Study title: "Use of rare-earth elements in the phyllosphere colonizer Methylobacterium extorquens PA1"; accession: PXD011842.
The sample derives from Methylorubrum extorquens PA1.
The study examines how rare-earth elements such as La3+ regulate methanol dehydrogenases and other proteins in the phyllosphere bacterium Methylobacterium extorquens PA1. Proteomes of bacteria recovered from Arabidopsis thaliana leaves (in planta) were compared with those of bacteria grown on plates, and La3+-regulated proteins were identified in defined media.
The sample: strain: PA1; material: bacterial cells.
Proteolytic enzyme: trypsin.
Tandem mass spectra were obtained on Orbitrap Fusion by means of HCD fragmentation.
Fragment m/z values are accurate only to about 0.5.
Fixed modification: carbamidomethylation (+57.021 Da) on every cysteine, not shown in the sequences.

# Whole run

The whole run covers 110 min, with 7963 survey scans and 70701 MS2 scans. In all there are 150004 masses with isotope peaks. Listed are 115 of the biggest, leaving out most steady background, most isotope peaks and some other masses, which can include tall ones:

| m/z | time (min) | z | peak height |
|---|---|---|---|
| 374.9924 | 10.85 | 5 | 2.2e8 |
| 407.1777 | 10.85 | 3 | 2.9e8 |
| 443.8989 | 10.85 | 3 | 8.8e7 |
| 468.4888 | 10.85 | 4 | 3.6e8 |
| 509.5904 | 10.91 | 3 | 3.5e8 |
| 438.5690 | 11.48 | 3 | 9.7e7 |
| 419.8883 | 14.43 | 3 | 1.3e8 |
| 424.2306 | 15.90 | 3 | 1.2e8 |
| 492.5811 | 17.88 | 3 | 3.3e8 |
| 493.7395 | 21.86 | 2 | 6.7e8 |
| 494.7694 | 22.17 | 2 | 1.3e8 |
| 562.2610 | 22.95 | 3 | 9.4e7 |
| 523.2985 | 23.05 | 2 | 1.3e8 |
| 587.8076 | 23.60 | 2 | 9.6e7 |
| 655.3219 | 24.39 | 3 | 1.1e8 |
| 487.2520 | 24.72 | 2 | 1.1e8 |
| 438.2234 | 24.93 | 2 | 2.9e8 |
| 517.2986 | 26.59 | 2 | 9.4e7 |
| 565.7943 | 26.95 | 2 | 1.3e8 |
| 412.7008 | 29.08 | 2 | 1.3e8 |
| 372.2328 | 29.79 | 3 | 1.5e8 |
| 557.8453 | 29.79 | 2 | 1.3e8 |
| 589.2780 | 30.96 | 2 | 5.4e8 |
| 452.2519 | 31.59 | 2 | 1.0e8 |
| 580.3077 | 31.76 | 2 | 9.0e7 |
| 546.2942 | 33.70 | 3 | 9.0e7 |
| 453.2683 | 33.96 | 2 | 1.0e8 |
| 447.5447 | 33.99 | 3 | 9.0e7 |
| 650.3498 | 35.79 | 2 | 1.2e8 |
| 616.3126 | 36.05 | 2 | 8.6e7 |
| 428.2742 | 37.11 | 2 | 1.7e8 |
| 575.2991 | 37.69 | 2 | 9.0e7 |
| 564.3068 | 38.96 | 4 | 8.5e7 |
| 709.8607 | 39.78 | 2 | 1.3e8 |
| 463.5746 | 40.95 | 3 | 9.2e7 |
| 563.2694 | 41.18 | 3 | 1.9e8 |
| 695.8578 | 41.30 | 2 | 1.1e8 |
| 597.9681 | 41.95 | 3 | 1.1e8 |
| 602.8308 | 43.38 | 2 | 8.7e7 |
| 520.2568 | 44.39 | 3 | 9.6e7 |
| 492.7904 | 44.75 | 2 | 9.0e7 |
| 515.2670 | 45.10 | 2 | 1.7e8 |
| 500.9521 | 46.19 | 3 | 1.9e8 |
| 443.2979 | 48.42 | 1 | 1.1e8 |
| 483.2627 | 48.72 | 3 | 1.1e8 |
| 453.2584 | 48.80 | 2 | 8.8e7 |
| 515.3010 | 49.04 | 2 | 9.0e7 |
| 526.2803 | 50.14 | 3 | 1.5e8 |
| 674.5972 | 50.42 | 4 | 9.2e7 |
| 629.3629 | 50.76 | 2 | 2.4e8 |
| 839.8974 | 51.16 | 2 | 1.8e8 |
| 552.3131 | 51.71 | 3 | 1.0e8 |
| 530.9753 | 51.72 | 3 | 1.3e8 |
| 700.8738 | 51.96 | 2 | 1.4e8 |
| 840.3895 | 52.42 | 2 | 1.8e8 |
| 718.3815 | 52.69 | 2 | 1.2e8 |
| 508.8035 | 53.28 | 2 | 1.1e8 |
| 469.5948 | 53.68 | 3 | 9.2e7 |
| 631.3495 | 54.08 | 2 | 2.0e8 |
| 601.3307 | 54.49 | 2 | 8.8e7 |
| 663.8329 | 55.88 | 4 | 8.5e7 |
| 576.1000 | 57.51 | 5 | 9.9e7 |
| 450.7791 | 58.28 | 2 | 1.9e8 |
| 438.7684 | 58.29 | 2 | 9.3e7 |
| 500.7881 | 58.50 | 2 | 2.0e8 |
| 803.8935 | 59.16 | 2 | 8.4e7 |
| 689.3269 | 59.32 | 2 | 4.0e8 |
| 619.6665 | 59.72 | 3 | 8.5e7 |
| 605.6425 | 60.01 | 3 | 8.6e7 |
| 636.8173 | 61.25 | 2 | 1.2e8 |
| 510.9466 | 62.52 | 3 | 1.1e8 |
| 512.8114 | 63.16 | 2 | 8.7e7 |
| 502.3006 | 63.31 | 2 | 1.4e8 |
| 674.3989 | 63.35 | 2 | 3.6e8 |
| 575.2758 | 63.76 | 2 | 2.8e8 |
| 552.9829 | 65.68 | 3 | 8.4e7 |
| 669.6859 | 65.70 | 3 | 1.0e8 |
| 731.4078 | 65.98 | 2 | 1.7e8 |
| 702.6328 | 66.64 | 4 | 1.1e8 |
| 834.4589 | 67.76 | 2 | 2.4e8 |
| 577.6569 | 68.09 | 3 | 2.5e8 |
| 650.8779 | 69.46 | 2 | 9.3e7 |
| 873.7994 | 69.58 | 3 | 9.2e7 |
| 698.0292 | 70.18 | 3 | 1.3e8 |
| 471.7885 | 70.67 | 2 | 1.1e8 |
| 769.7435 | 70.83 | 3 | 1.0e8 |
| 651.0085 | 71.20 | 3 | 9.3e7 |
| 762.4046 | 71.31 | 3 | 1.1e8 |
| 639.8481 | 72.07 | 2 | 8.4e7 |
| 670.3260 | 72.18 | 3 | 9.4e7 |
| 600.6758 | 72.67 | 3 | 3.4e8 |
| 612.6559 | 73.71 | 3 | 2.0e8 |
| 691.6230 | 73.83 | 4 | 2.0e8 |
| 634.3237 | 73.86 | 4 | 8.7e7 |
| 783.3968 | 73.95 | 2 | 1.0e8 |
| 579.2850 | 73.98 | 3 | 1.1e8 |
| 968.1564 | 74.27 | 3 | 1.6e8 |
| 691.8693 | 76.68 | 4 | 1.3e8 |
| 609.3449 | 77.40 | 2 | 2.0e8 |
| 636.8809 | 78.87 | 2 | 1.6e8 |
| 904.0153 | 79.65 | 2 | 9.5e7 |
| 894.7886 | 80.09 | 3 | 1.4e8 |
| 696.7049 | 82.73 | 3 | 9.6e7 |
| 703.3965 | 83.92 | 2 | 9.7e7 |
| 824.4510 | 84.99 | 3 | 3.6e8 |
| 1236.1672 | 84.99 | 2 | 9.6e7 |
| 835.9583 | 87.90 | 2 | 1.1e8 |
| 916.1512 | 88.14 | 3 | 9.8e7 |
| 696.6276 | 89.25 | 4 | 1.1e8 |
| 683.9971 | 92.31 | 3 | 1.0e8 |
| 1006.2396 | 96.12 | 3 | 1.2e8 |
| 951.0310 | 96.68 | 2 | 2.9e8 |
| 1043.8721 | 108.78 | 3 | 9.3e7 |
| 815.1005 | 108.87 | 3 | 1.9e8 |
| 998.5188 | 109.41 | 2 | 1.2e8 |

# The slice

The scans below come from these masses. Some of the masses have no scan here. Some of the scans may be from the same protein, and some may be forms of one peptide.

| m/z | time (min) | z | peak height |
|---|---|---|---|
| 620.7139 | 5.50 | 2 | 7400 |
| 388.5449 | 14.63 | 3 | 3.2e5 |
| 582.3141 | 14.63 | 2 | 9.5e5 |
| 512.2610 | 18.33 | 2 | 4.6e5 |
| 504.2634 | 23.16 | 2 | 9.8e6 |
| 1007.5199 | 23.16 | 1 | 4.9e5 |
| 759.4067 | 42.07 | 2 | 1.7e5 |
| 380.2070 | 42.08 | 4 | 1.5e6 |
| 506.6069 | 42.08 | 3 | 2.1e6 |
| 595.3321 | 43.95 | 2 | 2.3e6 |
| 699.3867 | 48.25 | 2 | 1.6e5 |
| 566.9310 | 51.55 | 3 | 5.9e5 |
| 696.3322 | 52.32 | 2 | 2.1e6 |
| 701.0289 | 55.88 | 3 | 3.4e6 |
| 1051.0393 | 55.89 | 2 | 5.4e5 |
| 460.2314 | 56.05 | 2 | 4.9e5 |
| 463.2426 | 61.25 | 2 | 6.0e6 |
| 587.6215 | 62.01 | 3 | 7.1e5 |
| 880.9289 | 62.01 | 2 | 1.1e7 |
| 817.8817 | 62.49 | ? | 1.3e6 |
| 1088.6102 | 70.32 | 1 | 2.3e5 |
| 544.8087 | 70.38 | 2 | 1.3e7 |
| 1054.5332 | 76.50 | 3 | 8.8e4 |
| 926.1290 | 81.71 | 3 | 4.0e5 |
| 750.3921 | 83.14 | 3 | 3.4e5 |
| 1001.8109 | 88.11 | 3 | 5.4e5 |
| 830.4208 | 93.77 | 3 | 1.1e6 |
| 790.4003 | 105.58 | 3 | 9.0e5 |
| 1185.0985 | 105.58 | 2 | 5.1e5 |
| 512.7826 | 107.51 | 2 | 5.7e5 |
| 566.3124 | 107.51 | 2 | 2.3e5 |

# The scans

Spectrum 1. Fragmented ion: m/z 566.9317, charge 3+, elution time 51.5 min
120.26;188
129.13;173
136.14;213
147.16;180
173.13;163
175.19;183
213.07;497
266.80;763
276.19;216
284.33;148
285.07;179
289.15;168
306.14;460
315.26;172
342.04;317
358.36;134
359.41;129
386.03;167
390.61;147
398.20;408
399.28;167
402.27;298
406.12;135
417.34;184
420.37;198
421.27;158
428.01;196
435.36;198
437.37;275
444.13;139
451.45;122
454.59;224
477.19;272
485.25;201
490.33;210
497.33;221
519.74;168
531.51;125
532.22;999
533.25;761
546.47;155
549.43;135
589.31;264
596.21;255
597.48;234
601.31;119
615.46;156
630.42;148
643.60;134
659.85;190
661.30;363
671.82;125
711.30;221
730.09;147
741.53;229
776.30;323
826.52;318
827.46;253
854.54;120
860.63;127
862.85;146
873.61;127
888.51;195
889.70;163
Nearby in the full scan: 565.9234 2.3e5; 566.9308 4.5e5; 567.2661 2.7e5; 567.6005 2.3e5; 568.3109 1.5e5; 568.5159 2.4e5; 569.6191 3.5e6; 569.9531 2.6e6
Suggested sequence: LFHVVDDPDEPEMR
Match confidence: firm
From: SpoVR family protein (KEC54_11765, A0AAX3WQ18, Methylorubrum extorquens)
What each peak is: 175.19 (y1+); 266.80 (y4++); 289.15 (y2-NH3+); 306.14 (y2+); 398.20 (b3+); 437.37 (y7++); 497.33 (b4+); 519.74 (b9++); 532.22 (y4+); 661.30 (y5+); 776.30 (y6+); 826.52 (b7+)

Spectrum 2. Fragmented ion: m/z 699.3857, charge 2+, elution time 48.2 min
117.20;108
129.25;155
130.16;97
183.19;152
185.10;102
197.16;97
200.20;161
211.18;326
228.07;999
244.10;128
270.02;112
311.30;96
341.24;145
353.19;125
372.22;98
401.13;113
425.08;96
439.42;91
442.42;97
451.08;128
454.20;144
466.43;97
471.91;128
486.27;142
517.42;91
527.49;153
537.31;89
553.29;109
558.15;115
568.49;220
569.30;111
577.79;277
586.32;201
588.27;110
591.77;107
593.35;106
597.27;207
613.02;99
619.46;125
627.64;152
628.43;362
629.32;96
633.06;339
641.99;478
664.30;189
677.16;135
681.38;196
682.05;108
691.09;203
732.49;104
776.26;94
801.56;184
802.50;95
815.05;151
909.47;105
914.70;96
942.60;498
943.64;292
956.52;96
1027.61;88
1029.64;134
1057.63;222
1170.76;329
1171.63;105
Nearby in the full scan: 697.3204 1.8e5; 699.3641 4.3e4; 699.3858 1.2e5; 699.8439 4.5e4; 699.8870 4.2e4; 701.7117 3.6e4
Suggested sequence: VQLDPQTGAIVEK
Match confidence: good
From: Uncharacterized protein (TK0001_5696, A0A2N9AY62, Methylorubrum extorquens)
What each peak is: 200.20 (a2+); 211.18 (b2-NH3+); 228.07 (b2+); 341.24 (b3+); 471.91 (y9++); 553.29 (b5+); 664.30 (b6-NH3+); 681.38 (b6+); 942.60 (y9+); 943.64 (y9+ M+1); 1057.63 (y10+); 1170.76 (y11+); 1171.63 (y11+ M+1)

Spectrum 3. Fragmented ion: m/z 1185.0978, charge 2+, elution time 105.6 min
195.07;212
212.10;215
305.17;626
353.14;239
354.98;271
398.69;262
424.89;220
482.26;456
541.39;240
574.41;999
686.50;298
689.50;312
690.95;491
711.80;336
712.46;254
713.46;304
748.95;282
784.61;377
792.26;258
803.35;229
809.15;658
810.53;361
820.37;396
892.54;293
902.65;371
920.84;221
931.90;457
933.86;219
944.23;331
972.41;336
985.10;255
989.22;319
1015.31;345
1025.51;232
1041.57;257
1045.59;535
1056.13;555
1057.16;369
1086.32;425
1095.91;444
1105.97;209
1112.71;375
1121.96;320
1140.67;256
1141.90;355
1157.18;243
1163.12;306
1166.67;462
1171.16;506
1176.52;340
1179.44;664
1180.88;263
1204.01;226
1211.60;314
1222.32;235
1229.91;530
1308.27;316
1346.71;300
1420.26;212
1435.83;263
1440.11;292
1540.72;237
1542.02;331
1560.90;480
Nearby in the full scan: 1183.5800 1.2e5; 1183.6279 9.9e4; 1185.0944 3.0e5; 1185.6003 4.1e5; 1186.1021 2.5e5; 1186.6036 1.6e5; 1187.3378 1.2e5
Suggested sequence: (pyro)-QAAEVQKATDDAINEIDGVLASK
Match confidence: firm
From: Ribosome-recycling factor (frr, A9W4H6, Methylorubrum extorquens)
What each peak is: 305.17 (y3+); 482.26 (b5+); 574.41 (y6+); 689.50 (y7+); 792.26 (b8-NH3+); 892.54 (b9-H2O+); 985.10 (y19-H2O++); 1025.51 (b10+); 1045.59 (y10+); 1140.67 (b11+ or y11-H2O+); 1176.52 (precursor-H2O++); 1211.60 (b12+); 1229.91 (y12+); 1560.90 (y15+)

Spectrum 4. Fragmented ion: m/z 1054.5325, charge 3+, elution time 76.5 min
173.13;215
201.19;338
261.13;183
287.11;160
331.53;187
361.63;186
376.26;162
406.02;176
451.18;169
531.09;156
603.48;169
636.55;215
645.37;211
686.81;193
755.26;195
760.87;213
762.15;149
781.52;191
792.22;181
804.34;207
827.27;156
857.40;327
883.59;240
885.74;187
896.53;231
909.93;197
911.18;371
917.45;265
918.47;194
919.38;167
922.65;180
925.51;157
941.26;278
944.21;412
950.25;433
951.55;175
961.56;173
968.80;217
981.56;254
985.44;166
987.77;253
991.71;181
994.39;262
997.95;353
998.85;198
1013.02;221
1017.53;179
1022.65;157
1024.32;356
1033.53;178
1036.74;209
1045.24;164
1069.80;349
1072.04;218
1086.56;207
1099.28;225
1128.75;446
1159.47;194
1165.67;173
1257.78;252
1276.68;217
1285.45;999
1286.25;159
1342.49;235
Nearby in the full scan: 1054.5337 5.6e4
Suggested sequence: TVMFLGEQIEDQ(deam)KVTAVYFNQGMKVER
Match confidence: tentative
Also possible: TVMFLGEQIEDQKVTAVYFNQGMKVER via the M+1 peak (speculative)
The extra dalton could be deamidation or an isotope peak.
From: Cell envelope protein SmpA (BK022_07570, A0A1S1P753, Methylorubrum extorquens)
What each peak is, taking the likeliest candidate: 173.13 (a2+); 201.19 (b2+); 287.11 (y2-NH3+); 531.09 (y4+); 636.55 (y10++); 645.37 (y5-NH3+); 760.87 (b13++); 857.40 (y22+++); 885.74 (y15++); 896.53 (b16++); 944.21 (y24+++); 950.25 (y16++); 961.56 (y8+); 1072.04 (y18++); 1128.75 (y19++); 1285.45 (y22++); 1342.49 (y23++)

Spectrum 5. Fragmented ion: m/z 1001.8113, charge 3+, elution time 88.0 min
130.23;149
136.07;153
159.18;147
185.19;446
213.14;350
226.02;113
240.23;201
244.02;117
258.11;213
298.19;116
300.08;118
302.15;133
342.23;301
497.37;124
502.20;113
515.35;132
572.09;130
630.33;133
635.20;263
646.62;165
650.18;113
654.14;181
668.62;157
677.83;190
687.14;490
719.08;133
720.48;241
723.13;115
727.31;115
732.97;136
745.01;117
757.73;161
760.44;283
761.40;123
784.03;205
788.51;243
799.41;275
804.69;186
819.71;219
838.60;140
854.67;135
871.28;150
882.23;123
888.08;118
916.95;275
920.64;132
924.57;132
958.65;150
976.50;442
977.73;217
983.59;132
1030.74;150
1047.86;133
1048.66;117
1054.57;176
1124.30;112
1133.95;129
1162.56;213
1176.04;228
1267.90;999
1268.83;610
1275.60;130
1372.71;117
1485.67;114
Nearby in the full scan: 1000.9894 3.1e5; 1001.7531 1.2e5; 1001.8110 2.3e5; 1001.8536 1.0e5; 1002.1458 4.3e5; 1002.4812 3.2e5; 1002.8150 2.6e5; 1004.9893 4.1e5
Suggested sequence: IVEQPSDEDREWFPDIAGTGDAMGVLR
Match confidence: good
From: SpoVR family protein (KEC54_11765, A0AAX3WQ18, Methylorubrum extorquens)
What each peak is: 159.18 (Imm-W); 185.19 (a2+); 213.14 (b2+); 342.23 (b3+); 677.83 (y14-H2O++); 687.14 (y14++); 760.44 (y15++); 761.40 (y7+); 976.50 (y10+); 1176.04 (y21++); 1267.90 (y23++); 1275.60 (y13+); 1372.71 (y14+)

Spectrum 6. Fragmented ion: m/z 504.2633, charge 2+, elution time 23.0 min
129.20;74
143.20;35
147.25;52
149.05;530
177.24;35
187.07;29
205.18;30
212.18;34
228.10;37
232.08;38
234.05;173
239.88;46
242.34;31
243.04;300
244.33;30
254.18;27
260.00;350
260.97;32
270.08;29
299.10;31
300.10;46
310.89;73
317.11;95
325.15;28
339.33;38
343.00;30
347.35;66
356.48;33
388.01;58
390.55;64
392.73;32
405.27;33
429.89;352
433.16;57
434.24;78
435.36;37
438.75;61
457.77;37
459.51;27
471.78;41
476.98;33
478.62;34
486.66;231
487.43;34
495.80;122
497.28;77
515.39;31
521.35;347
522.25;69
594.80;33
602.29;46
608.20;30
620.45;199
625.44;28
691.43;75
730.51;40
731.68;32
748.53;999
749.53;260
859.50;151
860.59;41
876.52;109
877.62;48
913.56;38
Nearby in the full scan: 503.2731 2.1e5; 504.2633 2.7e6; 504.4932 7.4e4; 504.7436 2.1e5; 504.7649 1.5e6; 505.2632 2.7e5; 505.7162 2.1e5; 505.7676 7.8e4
Suggested sequence: MQGAVSSLSK
Match confidence: firm
From: Ribosome-recycling factor (frr, A9W4H6, Methylorubrum extorquens)
What each peak is: 129.20 (y1-H2O+); 147.25 (y1+); 232.08 (a2+); 234.05 (y2+); 243.04 (b2-NH3+); 260.00 (b2+); 299.10 (b3-H2O+); 300.10 (b3-NH3+); 317.11 (b3+); 347.35 (y3+); 429.89 (y9-H2O++); 434.24 (y4+); 521.35 (y5+); 522.25 (y5+ M+1); 602.29 (y6-H2O+); 620.45 (y6+); 691.43 (y7+); 730.51 (y8-H2O+); 748.53 (y8+); 749.53 (y8+ M+1); 859.50 (y9-NH3+); 860.59 (y9-NH3+ M+1); 876.52 (y9+); 877.62 (y9+ M+1)

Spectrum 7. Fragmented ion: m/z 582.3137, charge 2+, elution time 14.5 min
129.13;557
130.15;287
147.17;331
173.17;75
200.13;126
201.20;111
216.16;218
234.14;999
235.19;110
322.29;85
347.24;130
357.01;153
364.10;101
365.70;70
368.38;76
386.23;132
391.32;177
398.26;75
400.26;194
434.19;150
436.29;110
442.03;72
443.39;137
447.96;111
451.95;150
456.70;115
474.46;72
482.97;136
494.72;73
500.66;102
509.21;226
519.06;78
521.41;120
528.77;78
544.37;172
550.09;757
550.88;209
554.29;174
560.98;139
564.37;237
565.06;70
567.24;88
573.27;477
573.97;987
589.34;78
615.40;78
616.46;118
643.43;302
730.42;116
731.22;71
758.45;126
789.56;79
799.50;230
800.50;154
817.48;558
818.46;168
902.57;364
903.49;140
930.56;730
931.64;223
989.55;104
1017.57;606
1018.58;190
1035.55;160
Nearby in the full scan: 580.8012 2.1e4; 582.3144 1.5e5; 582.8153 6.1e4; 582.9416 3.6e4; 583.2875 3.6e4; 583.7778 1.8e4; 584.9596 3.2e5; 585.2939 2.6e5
Against scan 6, this peptide measures about 156.10 Da heavier. Recurring here: that scan's y1+, y2+, y3+, y4+ and y5+.
Suggested sequence: RMQGAVSSLSK
Match confidence: firm
From: Ribosome-recycling factor (frr, A9W4H6, Methylorubrum extorquens)
What each peak is: 129.13 (a1+ or y1-H2O+); 147.17 (y1+); 216.16 (y2-H2O+); 234.14 (y2+); 322.29 (b6++); 347.24 (y3+); 398.26 (b3-H2O+); 434.19 (y4+); 521.41 (y5+); 544.37 (b5+); 573.27 (precursor-H2O++); 615.40 (a6+); 643.43 (b6+); 730.42 (b7+); 731.22 (b7+ M+1); 789.56 (a8+); 799.50 (b8-H2O+); 800.50 (b8-H2O+ M+1); 817.48 (b8+); 818.46 (b8+ M+1); 930.56 (b9+); 931.64 (b9+ M+1); 989.55 (y10-H2O+ or a10+); 1017.57 (b10+); 1018.58 (b10+ M+1)

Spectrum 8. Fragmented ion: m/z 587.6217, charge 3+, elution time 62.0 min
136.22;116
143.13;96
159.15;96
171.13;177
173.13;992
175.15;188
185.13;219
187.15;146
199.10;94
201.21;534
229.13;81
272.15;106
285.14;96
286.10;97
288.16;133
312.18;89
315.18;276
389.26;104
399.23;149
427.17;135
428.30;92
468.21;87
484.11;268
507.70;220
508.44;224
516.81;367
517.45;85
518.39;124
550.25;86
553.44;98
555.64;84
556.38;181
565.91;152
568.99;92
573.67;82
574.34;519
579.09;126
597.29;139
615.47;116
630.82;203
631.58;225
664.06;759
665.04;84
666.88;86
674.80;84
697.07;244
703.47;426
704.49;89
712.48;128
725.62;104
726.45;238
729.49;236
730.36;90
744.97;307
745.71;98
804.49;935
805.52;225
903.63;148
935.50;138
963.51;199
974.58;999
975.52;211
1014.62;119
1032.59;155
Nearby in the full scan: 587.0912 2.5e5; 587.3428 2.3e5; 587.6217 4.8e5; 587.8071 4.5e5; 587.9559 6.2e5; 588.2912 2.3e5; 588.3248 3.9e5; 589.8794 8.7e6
Suggested sequence: ESDLGLNPMTEGQTIR
Match confidence: firm
From: Ribosome-recycling factor (frr, A9W4H6, Methylorubrum extorquens)
What each peak is: 175.15 (y1+); 199.10 (b2-H2O+); 288.16 (y2+); 389.26 (y3+); 468.21 (y8++); 516.81 (y9++); 517.45 (y4+); 556.38 (y5-H2O+); 574.34 (y5+); 615.47 (b6+); 703.47 (y6+); 704.49 (y6+ M+1); 729.49 (b7+); 730.36 (b7+ M+1); 804.49 (y7+); 805.52 (y7+ M+1); 935.50 (y8+); 1032.59 (y9+)

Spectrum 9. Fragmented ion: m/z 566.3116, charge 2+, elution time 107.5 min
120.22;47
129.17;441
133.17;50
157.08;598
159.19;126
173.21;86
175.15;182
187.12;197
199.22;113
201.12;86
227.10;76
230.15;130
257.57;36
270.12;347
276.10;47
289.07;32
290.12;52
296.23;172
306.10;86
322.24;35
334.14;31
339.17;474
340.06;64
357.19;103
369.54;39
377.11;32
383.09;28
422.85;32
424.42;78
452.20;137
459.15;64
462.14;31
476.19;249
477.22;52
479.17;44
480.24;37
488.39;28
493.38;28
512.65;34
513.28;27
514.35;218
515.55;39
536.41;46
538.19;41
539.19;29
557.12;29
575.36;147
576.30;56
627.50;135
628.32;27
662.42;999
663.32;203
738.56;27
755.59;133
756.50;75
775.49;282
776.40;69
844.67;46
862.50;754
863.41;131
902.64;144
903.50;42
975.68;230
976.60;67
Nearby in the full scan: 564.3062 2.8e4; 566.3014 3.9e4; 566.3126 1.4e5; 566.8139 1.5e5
Suggested sequence: (carb)-LLSISVWDR
Match confidence: good
From: Ribosome-recycling factor (frr, A9W4H6, Methylorubrum extorquens)
What each peak is: 129.17 (a1+); 157.08 (b1+); 159.19 (Imm-W); 175.15 (y1+); 270.12 (b2+); 290.12 (y2+); 339.17 (b3-H2O+); 357.19 (b3+); 452.20 (b4-H2O+); 459.15 (y3-NH3+); 476.19 (y3+); 477.22 (y3+ M+1); 488.39 (y8++); 575.36 (y4+); 576.30 (y4+ M+1); 662.42 (y5+); 663.32 (y5+ M+1); 775.49 (y6+); 776.40 (y6+ M+1); 862.50 (y7+); 863.41 (y7+ M+1); 975.68 (y8+); 976.60 (y8+ M+1)

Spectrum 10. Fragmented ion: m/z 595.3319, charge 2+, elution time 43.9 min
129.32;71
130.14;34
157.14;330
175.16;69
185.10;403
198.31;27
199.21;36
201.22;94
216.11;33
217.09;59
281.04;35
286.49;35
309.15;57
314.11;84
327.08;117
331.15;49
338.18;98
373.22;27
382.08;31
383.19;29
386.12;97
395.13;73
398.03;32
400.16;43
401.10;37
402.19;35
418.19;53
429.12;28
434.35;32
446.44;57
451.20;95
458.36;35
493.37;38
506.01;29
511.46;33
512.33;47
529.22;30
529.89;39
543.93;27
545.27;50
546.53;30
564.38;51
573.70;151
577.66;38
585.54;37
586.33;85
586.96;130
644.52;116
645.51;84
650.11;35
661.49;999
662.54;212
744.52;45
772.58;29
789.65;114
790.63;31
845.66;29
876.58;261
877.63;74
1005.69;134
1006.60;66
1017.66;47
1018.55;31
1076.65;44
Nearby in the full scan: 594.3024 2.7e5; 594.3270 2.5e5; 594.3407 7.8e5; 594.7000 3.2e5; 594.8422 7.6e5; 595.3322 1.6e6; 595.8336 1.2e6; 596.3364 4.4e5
Suggested sequence: LAESQPILYR
Match confidence: firm
From: NADH-quinone oxidoreductase subunit L (nuoL, A0A1S1P1H6, Methylorubrum extorquens)
What each peak is: 157.14 (a2+); 175.16 (y1+); 185.10 (b2+); 314.11 (b3+); 338.18 (y2+); 373.22 (a4+); 434.35 (y3-NH3+); 451.20 (y3+); 512.33 (b5-NH3+); 529.22 (b5+); 564.38 (y4+); 586.33 (precursor-H2O++); 644.52 (y5-NH3+); 661.49 (y5+); 662.54 (y5+ M+1); 789.65 (y6+); 790.63 (y6+ M+1); 876.58 (y7+); 877.63 (y7+ M+1); 1005.69 (y8+); 1006.60 (y8+ M+1); 1076.65 (y9+)

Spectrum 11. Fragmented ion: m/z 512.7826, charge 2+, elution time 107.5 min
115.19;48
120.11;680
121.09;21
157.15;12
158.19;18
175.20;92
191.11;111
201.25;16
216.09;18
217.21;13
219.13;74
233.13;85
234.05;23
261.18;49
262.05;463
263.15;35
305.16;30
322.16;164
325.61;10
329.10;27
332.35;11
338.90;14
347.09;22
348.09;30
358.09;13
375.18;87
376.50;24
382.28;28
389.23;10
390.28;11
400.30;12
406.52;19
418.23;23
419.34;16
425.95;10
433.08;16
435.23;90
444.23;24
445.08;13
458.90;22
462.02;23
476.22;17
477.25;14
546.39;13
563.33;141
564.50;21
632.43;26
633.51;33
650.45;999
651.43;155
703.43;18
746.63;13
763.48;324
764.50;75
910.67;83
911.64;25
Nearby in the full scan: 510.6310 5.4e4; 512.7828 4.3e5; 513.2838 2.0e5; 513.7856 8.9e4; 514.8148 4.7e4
Suggested sequence: (carb)-AFISQLFR
Match confidence: good
From: Cell envelope protein SmpA (BK022_07570, A0A1S1P753, Methylorubrum extorquens)
What each peak is: 115.19 (b1+); 120.11 (Imm-F); 175.20 (y1+); 262.05 (b2+); 305.16 (y2-NH3+); 322.16 (y2+); 347.09 (a3+); 375.18 (b3+); 382.28 (y6++); 418.23 (y3-NH3+); 435.23 (y3+); 444.23 (b4-H2O+); 563.33 (y4+); 564.50 (y4+ M+1); 632.43 (y5-H2O+); 650.45 (y5+); 651.43 (y5+ M+1); 763.48 (y6+); 764.50 (y6+ M+1); 910.67 (y7+); 911.64 (y7+ M+1)

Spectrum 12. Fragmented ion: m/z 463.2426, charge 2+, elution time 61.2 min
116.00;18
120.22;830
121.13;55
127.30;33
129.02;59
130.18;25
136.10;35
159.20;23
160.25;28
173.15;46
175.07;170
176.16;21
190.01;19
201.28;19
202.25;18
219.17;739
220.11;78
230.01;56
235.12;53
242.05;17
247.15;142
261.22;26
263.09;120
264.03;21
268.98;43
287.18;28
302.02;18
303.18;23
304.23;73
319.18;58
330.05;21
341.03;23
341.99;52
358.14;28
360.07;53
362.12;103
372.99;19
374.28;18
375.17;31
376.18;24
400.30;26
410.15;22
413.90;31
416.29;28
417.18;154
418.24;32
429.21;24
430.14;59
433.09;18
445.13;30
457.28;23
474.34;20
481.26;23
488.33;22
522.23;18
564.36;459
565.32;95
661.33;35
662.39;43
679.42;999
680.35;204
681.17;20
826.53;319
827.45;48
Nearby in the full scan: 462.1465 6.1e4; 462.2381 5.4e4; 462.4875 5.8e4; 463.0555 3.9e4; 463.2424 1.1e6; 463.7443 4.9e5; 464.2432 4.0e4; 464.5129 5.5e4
Suggested sequence: VFDFIER
Match confidence: firm
From: Cell envelope protein SmpA (BK022_07570, A0A1S1P753, Methylorubrum extorquens)
What each peak is: 120.22 (Imm-F); 175.07 (y1+); 219.17 (a2+); 247.15 (b2+); 287.18 (y2-NH3+); 304.23 (y2+); 362.12 (b3+); 400.30 (y3-NH3+); 417.18 (y3+); 418.24 (y3+ M+1); 564.36 (y4+); 565.32 (y4+ M+1); 661.33 (y5-H2O+); 662.39 (y5-NH3+); 679.42 (y5+); 680.35 (y5+ M+1); 826.53 (y6+); 827.45 (y6+ M+1)

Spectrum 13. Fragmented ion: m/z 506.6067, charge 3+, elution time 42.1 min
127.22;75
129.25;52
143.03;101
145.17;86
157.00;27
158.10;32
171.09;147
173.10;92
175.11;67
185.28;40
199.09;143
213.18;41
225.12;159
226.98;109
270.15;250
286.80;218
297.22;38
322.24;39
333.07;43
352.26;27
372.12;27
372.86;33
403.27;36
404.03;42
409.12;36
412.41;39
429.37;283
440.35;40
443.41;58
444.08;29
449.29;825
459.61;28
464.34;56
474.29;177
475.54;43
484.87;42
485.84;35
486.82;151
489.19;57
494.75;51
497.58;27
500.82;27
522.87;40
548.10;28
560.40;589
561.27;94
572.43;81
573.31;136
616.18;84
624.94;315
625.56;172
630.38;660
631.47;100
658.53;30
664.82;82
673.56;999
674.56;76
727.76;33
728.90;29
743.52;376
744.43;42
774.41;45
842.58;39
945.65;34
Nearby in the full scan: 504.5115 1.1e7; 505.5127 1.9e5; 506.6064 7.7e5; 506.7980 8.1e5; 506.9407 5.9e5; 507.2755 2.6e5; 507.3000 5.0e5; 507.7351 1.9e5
Suggested sequence: ATPEFDLGDIKRR
Match confidence: firm
From: Ribosome-recycling factor (frr, A9W4H6, Methylorubrum extorquens)
What each peak is: 145.17 (a2+); 158.10 (y1-NH3+); 173.10 (b2+); 175.11 (y1+); 270.15 (b3+); 286.80 (y7+++ or y4++); 372.86 (y6++); 429.37 (y7++); 449.29 (y11+++); 486.82 (y8++); 560.40 (y9++); 572.43 (y4+); 624.94 (y10++); 664.82 (y11-NH3++ or y11-H2O++); 673.56 (y11++); 774.41 (b7+)

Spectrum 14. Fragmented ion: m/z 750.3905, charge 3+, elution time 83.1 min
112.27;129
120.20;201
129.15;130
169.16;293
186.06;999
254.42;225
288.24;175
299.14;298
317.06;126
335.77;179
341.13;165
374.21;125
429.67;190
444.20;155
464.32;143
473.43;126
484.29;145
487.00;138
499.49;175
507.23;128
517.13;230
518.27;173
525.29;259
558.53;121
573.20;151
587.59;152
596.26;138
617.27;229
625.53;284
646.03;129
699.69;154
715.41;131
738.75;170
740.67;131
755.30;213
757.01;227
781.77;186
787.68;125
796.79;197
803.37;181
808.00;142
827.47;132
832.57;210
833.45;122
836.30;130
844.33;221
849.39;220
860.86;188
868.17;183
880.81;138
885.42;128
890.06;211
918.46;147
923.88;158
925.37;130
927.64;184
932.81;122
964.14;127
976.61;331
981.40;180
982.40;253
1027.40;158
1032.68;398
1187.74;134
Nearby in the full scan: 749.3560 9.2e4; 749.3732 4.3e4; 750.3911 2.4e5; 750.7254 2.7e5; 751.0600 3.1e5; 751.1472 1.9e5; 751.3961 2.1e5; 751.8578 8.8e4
Suggested sequence: GQLSEAAYLEFLTSHTNVIR
Match confidence: firm
From: SpoVR family protein (KEC54_11765, A0AAX3WQ18, Methylorubrum extorquens)
What each peak is: 120.20 (Imm-F); 186.06 (b2+); 288.24 (y2+); 299.14 (b3+); 464.32 (y8++); 484.29 (y4-NH3+); 715.41 (y12++); 796.79 (y13++); 803.37 (b8-NH3+); 832.57 (y14++); 868.17 (y15++); 927.64 (y8+); 932.81 (y16++); 981.40 (b18++); 1032.68 (y18++); 1187.74 (y10+)

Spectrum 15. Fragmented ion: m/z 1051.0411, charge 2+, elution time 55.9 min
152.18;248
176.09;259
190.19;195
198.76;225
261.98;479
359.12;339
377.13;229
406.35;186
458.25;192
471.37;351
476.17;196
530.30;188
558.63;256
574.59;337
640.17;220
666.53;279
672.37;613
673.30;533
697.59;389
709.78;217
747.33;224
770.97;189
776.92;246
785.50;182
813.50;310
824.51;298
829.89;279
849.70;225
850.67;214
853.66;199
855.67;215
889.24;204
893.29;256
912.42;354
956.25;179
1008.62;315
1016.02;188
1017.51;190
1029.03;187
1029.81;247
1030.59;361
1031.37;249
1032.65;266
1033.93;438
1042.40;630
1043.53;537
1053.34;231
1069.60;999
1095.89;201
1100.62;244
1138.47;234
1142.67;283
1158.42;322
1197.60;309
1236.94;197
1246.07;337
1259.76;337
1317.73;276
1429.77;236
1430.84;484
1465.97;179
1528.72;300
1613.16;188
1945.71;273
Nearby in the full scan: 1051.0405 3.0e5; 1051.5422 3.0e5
Against scan 8, this peptide measures about 340.22 Da heavier. The peaks in common include scan 8's y5+ and y9+. Moved by the same mass: scan 8's b7+ to 1069.60 (b10+ here).
Suggested sequence: AIRESDLGLNPMTEGQTIR
Match confidence: good
From: Ribosome-recycling factor (frr, A9W4H6, Methylorubrum extorquens)
What each peak is: 574.59 (y5+); 672.37 (b6+); 785.50 (b7+); 824.51 (b8-H2O+); 1032.65 (y9+); 1042.40 (precursor-H2O++); 1069.60 (b10+); 1259.76 (y11+); 1429.77 (y13+)

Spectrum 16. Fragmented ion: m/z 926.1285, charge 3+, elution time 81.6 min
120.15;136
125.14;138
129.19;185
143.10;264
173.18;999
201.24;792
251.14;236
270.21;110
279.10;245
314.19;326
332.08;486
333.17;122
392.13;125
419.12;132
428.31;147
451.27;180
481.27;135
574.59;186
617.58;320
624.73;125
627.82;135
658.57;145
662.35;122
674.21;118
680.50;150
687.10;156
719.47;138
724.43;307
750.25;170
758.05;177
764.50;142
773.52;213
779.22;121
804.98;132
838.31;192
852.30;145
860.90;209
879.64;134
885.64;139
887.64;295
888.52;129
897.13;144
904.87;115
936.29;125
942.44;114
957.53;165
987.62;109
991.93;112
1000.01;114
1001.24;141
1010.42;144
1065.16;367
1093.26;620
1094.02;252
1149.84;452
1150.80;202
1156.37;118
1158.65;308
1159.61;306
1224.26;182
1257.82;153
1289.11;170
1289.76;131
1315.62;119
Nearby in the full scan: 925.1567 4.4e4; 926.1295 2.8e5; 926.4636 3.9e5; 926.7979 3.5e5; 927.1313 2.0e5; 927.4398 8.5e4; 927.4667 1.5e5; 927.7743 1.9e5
Suggested sequence: TVMFLGEQIEDQKVTAVYFNQGMK
Match confidence: firm
From: Cell envelope protein SmpA (BK022_07570, A0A1S1P753, Methylorubrum extorquens)
What each peak is: 120.15 (Imm-F); 129.19 (y1-H2O+); 173.18 (a2+); 201.24 (b2+); 314.19 (b3-H2O+); 451.27 (a4+); 624.73 (y16+++); 724.43 (y6+); 879.64 (y15++); 936.29 (y16++); 1000.01 (y17++); 1093.26 (y19++); 1149.84 (y20++); 1158.65 (y10+); 1257.82 (y11+); 1315.62 (b23++)

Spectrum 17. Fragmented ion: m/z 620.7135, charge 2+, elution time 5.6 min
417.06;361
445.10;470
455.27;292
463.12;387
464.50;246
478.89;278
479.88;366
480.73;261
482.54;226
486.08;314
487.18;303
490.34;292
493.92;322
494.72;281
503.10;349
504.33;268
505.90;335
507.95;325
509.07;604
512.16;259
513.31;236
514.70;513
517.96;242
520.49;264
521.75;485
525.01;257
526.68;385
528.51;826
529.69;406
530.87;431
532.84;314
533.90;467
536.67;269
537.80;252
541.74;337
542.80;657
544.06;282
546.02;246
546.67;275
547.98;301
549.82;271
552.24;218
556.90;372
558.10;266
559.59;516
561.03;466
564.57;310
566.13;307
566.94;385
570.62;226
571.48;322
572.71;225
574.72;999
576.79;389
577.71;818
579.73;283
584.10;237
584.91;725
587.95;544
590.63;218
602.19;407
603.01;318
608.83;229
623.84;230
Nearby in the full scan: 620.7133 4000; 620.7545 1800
Suggested sequence: no reliable match

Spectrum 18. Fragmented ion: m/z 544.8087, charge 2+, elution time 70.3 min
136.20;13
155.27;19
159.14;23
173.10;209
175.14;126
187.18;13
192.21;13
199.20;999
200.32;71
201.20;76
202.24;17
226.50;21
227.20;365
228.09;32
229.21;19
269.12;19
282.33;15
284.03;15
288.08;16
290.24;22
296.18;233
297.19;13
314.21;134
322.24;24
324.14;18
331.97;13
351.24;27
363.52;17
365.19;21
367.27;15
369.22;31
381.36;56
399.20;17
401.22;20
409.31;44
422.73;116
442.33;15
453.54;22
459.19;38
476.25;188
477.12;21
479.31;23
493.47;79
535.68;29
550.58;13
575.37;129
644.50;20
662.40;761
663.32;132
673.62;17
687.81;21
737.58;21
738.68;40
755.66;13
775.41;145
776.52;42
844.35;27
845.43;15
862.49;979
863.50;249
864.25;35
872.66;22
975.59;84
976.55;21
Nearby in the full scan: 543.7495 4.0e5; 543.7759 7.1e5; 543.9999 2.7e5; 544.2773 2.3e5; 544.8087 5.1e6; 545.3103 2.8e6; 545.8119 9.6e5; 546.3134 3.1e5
Against scan 9, the neutral mass is about 43.01 Da lighter. Shared peaks include scan 9's y1+, y2+, y3+, y4+, y5+, y6+, y7+ and y8+. Moved by the same mass: that scan's b2+ to 227.20, b3+ to 314.21.
Suggested sequence: LLSISVWDR
Match confidence: firm
From: Ribosome-recycling factor (frr, A9W4H6, Methylorubrum extorquens)
What each peak is: 159.14 (Imm-W); 175.14 (y1+); 199.20 (a2+); 227.20 (b2+); 290.24 (y2+); 296.18 (b3-H2O+); 314.21 (b3+); 409.31 (b4-H2O+); 422.73 (y7-H2O++); 459.19 (y3-NH3+); 476.25 (y3+); 477.12 (y3+ M+1); 479.31 (y8-H2O++); 575.37 (y4+); 662.40 (y5+); 663.32 (y5+ M+1); 775.41 (y6+); 776.52 (y6+ M+1); 862.49 (y7+); 863.50 (y7+ M+1); 975.59 (y8+); 976.55 (y8+ M+1)

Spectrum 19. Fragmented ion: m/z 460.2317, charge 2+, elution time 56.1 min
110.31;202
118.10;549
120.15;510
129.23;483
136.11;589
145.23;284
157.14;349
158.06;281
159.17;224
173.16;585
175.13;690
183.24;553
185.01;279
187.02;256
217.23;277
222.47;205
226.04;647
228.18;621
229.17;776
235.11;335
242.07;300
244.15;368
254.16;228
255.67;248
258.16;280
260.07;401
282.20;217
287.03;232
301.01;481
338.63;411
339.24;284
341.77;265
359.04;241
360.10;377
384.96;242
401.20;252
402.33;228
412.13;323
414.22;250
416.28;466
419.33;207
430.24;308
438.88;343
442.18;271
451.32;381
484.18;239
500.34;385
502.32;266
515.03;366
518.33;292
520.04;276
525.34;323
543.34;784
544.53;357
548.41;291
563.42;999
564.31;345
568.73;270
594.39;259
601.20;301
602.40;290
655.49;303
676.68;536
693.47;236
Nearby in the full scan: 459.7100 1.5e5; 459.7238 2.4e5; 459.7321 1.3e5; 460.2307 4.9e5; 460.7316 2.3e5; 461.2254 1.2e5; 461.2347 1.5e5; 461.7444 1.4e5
Suggested sequence: (carb)-EKEIMQV
Match confidence: fair
Also possible: EK(carb)EIMQV (speculative)
The doubt is over which residue is modified.
From: Ribosome-recycling factor (frr, A9W4H6, Methylorubrum extorquens)
What each peak is, taking the likeliest candidate: 118.10 (y1+); 145.23 (a1+); 173.16 (b1+); 228.18 (y2-H2O+); 301.01 (b2+); 430.24 (b3+); 451.32 (precursor-H2O++); 543.34 (b4+); 544.53 (b4+ M+1)

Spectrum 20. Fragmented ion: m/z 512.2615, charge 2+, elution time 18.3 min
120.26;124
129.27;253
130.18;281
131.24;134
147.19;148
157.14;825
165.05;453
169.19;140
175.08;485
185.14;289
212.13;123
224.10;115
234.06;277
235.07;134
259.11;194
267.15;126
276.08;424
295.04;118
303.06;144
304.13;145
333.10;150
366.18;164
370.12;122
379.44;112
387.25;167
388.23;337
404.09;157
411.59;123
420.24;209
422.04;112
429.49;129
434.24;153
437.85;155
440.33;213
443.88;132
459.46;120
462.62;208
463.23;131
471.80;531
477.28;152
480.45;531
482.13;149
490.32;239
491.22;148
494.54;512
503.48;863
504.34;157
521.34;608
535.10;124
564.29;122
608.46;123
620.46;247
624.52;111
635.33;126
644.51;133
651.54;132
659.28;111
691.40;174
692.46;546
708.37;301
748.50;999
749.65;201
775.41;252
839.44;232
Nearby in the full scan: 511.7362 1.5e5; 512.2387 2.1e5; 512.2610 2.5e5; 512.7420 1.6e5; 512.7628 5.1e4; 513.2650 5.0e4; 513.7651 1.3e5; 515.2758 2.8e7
Relative to scan 6, the neutral mass is about 16.00 Da heavier. Recurring here: scan 6's y1+, y2+, y4+, y5+, y6+, y7+ and y8+. Moved by the same mass: scan 6's b2+ to 276.08, b3+ to 333.10.
Suggested sequence: M(ox)QGAVSSLSK
Match confidence: firm
From: Ribosome-recycling factor (frr, A9W4H6, Methylorubrum extorquens)
What each peak is: 130.18 (y1-NH3+); 147.19 (y1+); 234.06 (y2+); 259.11 (b2-NH3+); 276.08 (b2+); 333.10 (b3+); 387.25 (b4-NH3+); 404.09 (b4+); 434.24 (y4+); 503.48 (precursor-H2O++); 521.34 (y5+); 620.46 (y6+); 659.28 (b7-H2O+); 691.40 (y7+); 748.50 (y8+); 749.65 (y8+ M+1)

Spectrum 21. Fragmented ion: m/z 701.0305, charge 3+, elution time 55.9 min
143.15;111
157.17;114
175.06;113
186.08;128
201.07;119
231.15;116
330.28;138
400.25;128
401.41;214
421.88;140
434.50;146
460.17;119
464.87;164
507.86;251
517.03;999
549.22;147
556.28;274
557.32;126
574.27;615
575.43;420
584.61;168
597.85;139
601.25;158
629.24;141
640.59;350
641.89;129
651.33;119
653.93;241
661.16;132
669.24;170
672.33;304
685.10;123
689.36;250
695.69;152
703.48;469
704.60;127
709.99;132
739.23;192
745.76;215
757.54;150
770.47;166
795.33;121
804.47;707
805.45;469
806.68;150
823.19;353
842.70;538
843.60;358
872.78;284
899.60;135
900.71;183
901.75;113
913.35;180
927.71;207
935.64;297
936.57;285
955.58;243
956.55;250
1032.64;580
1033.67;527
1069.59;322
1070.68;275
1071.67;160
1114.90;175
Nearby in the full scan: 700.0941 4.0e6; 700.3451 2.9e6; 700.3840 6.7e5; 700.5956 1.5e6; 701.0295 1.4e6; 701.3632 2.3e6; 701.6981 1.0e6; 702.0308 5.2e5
Same neutral mass as scan 15, at another charge and at about the same time. The peaks in common include that scan's b6+, b10+, y5+ and y9+.
Suggested sequence: AIRESDLGLNPMTEGQTIR
Match confidence: firm
From: Ribosome-recycling factor (frr, A9W4H6, Methylorubrum extorquens)
What each peak is: 157.17 (a2+ or y1-H2O+); 175.06 (y1+); 421.88 (b8++); 517.03 (y9++); 556.28 (y5-H2O+); 574.27 (y5+); 640.59 (b12-H2O++); 672.33 (b6+); 703.48 (y6+); 704.60 (y6+ M+1); 804.47 (y7+); 805.45 (y7+ M+1); 842.70 (b8+); 843.60 (b8+ M+1); 935.64 (y8+); 955.58 (b9+); 1032.64 (y9+); 1069.59 (b10+); 1070.68 (b10+ M+1)

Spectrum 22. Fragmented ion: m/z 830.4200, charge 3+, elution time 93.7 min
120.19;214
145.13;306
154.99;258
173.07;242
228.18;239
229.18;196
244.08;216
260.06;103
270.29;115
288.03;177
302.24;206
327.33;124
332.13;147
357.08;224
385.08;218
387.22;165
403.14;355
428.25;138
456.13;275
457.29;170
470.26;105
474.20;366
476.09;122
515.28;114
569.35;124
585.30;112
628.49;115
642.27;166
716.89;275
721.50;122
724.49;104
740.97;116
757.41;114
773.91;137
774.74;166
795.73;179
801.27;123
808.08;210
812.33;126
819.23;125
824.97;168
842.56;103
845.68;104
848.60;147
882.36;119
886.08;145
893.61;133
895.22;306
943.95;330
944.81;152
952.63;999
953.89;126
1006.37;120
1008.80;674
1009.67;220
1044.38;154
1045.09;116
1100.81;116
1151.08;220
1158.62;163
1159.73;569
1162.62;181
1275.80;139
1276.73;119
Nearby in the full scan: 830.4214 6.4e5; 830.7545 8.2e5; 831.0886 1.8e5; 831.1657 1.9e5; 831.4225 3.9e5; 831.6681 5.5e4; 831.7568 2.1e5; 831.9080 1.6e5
Suggested sequence: ATDDAINEIDGVLASKEKEIMQV
Match confidence: good
From: Ribosome-recycling factor (frr, A9W4H6, Methylorubrum extorquens)
What each peak is: 145.13 (a2+); 154.99 (b2-H2O+); 173.07 (b2+); 260.06 (a3+); 288.03 (b3+); 385.08 (b4-H2O+); 403.14 (b4+); 456.13 (b5-H2O+); 474.20 (b5+); 716.89 (y13++); 773.91 (y14++); 812.33 (b8-H2O+); 886.08 (y16-H2O++); 895.22 (y16++); 1008.80 (y18++); 1044.38 (y19++); 1162.62 (y10+); 1275.80 (y11+); 1276.73 (y11+ M+1)

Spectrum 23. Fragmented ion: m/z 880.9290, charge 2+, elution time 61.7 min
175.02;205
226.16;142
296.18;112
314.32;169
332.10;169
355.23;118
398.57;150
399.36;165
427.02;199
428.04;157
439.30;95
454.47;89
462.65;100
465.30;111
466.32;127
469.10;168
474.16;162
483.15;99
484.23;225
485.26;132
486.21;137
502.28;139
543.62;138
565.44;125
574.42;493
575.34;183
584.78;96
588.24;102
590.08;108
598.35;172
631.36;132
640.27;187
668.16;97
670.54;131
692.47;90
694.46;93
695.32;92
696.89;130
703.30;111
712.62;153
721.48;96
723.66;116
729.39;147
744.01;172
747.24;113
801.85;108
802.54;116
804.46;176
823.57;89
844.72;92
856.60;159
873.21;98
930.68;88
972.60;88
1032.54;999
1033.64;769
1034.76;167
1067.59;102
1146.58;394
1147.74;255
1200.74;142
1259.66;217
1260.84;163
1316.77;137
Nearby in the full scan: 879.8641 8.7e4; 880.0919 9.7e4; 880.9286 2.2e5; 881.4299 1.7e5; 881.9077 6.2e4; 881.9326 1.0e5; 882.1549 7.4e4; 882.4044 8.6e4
The same neutral mass as scan 8, in a different charge state and at about the same time. Recurring here: scan 8's b7+, y1+, y5+, y6+, y7+ and y9+.
Suggested sequence: ESDLGLNPMTEGQTIR
Match confidence: firm
From: Ribosome-recycling factor (frr, A9W4H6, Methylorubrum extorquens)
What each peak is: 175.02 (y1+); 332.10 (b3+); 474.16 (a5+); 484.23 (b5-H2O+); 502.28 (b5+); 574.42 (y5+); 575.34 (y5+ M+1); 703.30 (y6+); 729.39 (b7+); 804.46 (y7+); 1032.54 (y9+); 1033.64 (y9+ M+1); 1146.58 (y10+); 1147.74 (y10+ M+1); 1259.66 (y11+); 1260.84 (y11+ M+1); 1316.77 (y12+)

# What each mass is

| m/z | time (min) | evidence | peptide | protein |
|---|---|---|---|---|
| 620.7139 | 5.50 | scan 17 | unknown | - |
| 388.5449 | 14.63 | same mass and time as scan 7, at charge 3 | RMQGAVSSLSK | frr |
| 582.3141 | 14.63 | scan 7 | RMQGAVSSLSK | frr |
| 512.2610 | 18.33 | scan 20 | M(ox)QGAVSSLSK | frr |
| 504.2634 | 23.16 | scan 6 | MQGAVSSLSK | frr |
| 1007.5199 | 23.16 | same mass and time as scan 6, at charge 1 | MQGAVSSLSK | frr |
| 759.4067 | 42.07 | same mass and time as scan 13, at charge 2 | ATPEFDLGDIKRR | frr |
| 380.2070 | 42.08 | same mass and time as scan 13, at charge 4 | ATPEFDLGDIKRR | frr |
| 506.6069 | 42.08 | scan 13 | ATPEFDLGDIKRR | frr |
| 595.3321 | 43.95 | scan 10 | LAESQPILYR | nuoL |
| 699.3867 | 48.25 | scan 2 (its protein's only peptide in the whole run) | VQLDPQTGAIVEK | Uncharacterized protein (A0A2N9AY62) (rests on one peptide) |
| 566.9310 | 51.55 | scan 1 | LFHVVDDPDEPEMR | SpoVR family protein (A0AAX3WQ18) |
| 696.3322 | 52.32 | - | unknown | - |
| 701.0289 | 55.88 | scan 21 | AIRESDLGLNPMTEGQTIR | frr |
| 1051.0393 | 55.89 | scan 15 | AIRESDLGLNPMTEGQTIR | frr |
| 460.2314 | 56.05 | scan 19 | (carb)-EKEIMQV (site uncertain) | frr |
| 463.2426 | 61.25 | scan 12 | VFDFIER | Cell envelope protein SmpA (A0A1S1P753) |
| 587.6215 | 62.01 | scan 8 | ESDLGLNPMTEGQTIR | frr |
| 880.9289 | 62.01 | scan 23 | ESDLGLNPMTEGQTIR | frr |
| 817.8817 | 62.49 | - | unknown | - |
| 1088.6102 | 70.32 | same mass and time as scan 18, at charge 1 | LLSISVWDR | frr |
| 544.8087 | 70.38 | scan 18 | LLSISVWDR | frr |
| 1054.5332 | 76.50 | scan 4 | TVMFLGEQIEDQ(deam)KVTAVYFNQGMKVER (uncertain) | Cell envelope protein SmpA (A0A1S1P753) |
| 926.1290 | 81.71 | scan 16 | TVMFLGEQIEDQKVTAVYFNQGMK | Cell envelope protein SmpA (A0A1S1P753) |
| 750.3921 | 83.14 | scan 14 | GQLSEAAYLEFLTSHTNVIR | SpoVR family protein (A0AAX3WQ18) |
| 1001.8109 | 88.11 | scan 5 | IVEQPSDEDREWFPDIAGTGDAMGVLR | SpoVR family protein (A0AAX3WQ18) |
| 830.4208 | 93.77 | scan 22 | ATDDAINEIDGVLASKEKEIMQV | frr |
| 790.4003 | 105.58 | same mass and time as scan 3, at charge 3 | (pyro)-QAAEVQKATDDAINEIDGVLASK | frr |
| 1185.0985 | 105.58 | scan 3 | (pyro)-QAAEVQKATDDAINEIDGVLASK | frr |
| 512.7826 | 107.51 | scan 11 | (carb)-AFISQLFR | Cell envelope protein SmpA (A0A1S1P753) |
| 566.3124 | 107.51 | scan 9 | (carb)-LLSISVWDR | frr |

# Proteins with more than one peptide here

- Scans 1, 5 and 14: 3 peptides of SpoVR family protein (KEC54_11765, A0AAX3WQ18, Methylorubrum extorquens). These scans cover residues 311-330, 358-384 and 410-423 of its 523 residues.
- Scans 3, 6, 7, 8, 9, 13, 15, 18, 19, 20, 21, 22 and 23: 9 peptides of Ribosome-recycling factor (frr, A9W4H6, Methylorubrum extorquens). These scans cover residues 2-24, 66-74, 83-101 and 158-187 of its 187 residues.
- Scans 4, 11, 12 and 16: 4 peptides of Cell envelope protein SmpA (BK022_07570, A0A1S1P753, Methylorubrum extorquens). These scans cover residues 81-107, 118-124 and 134-141 of its 165 residues.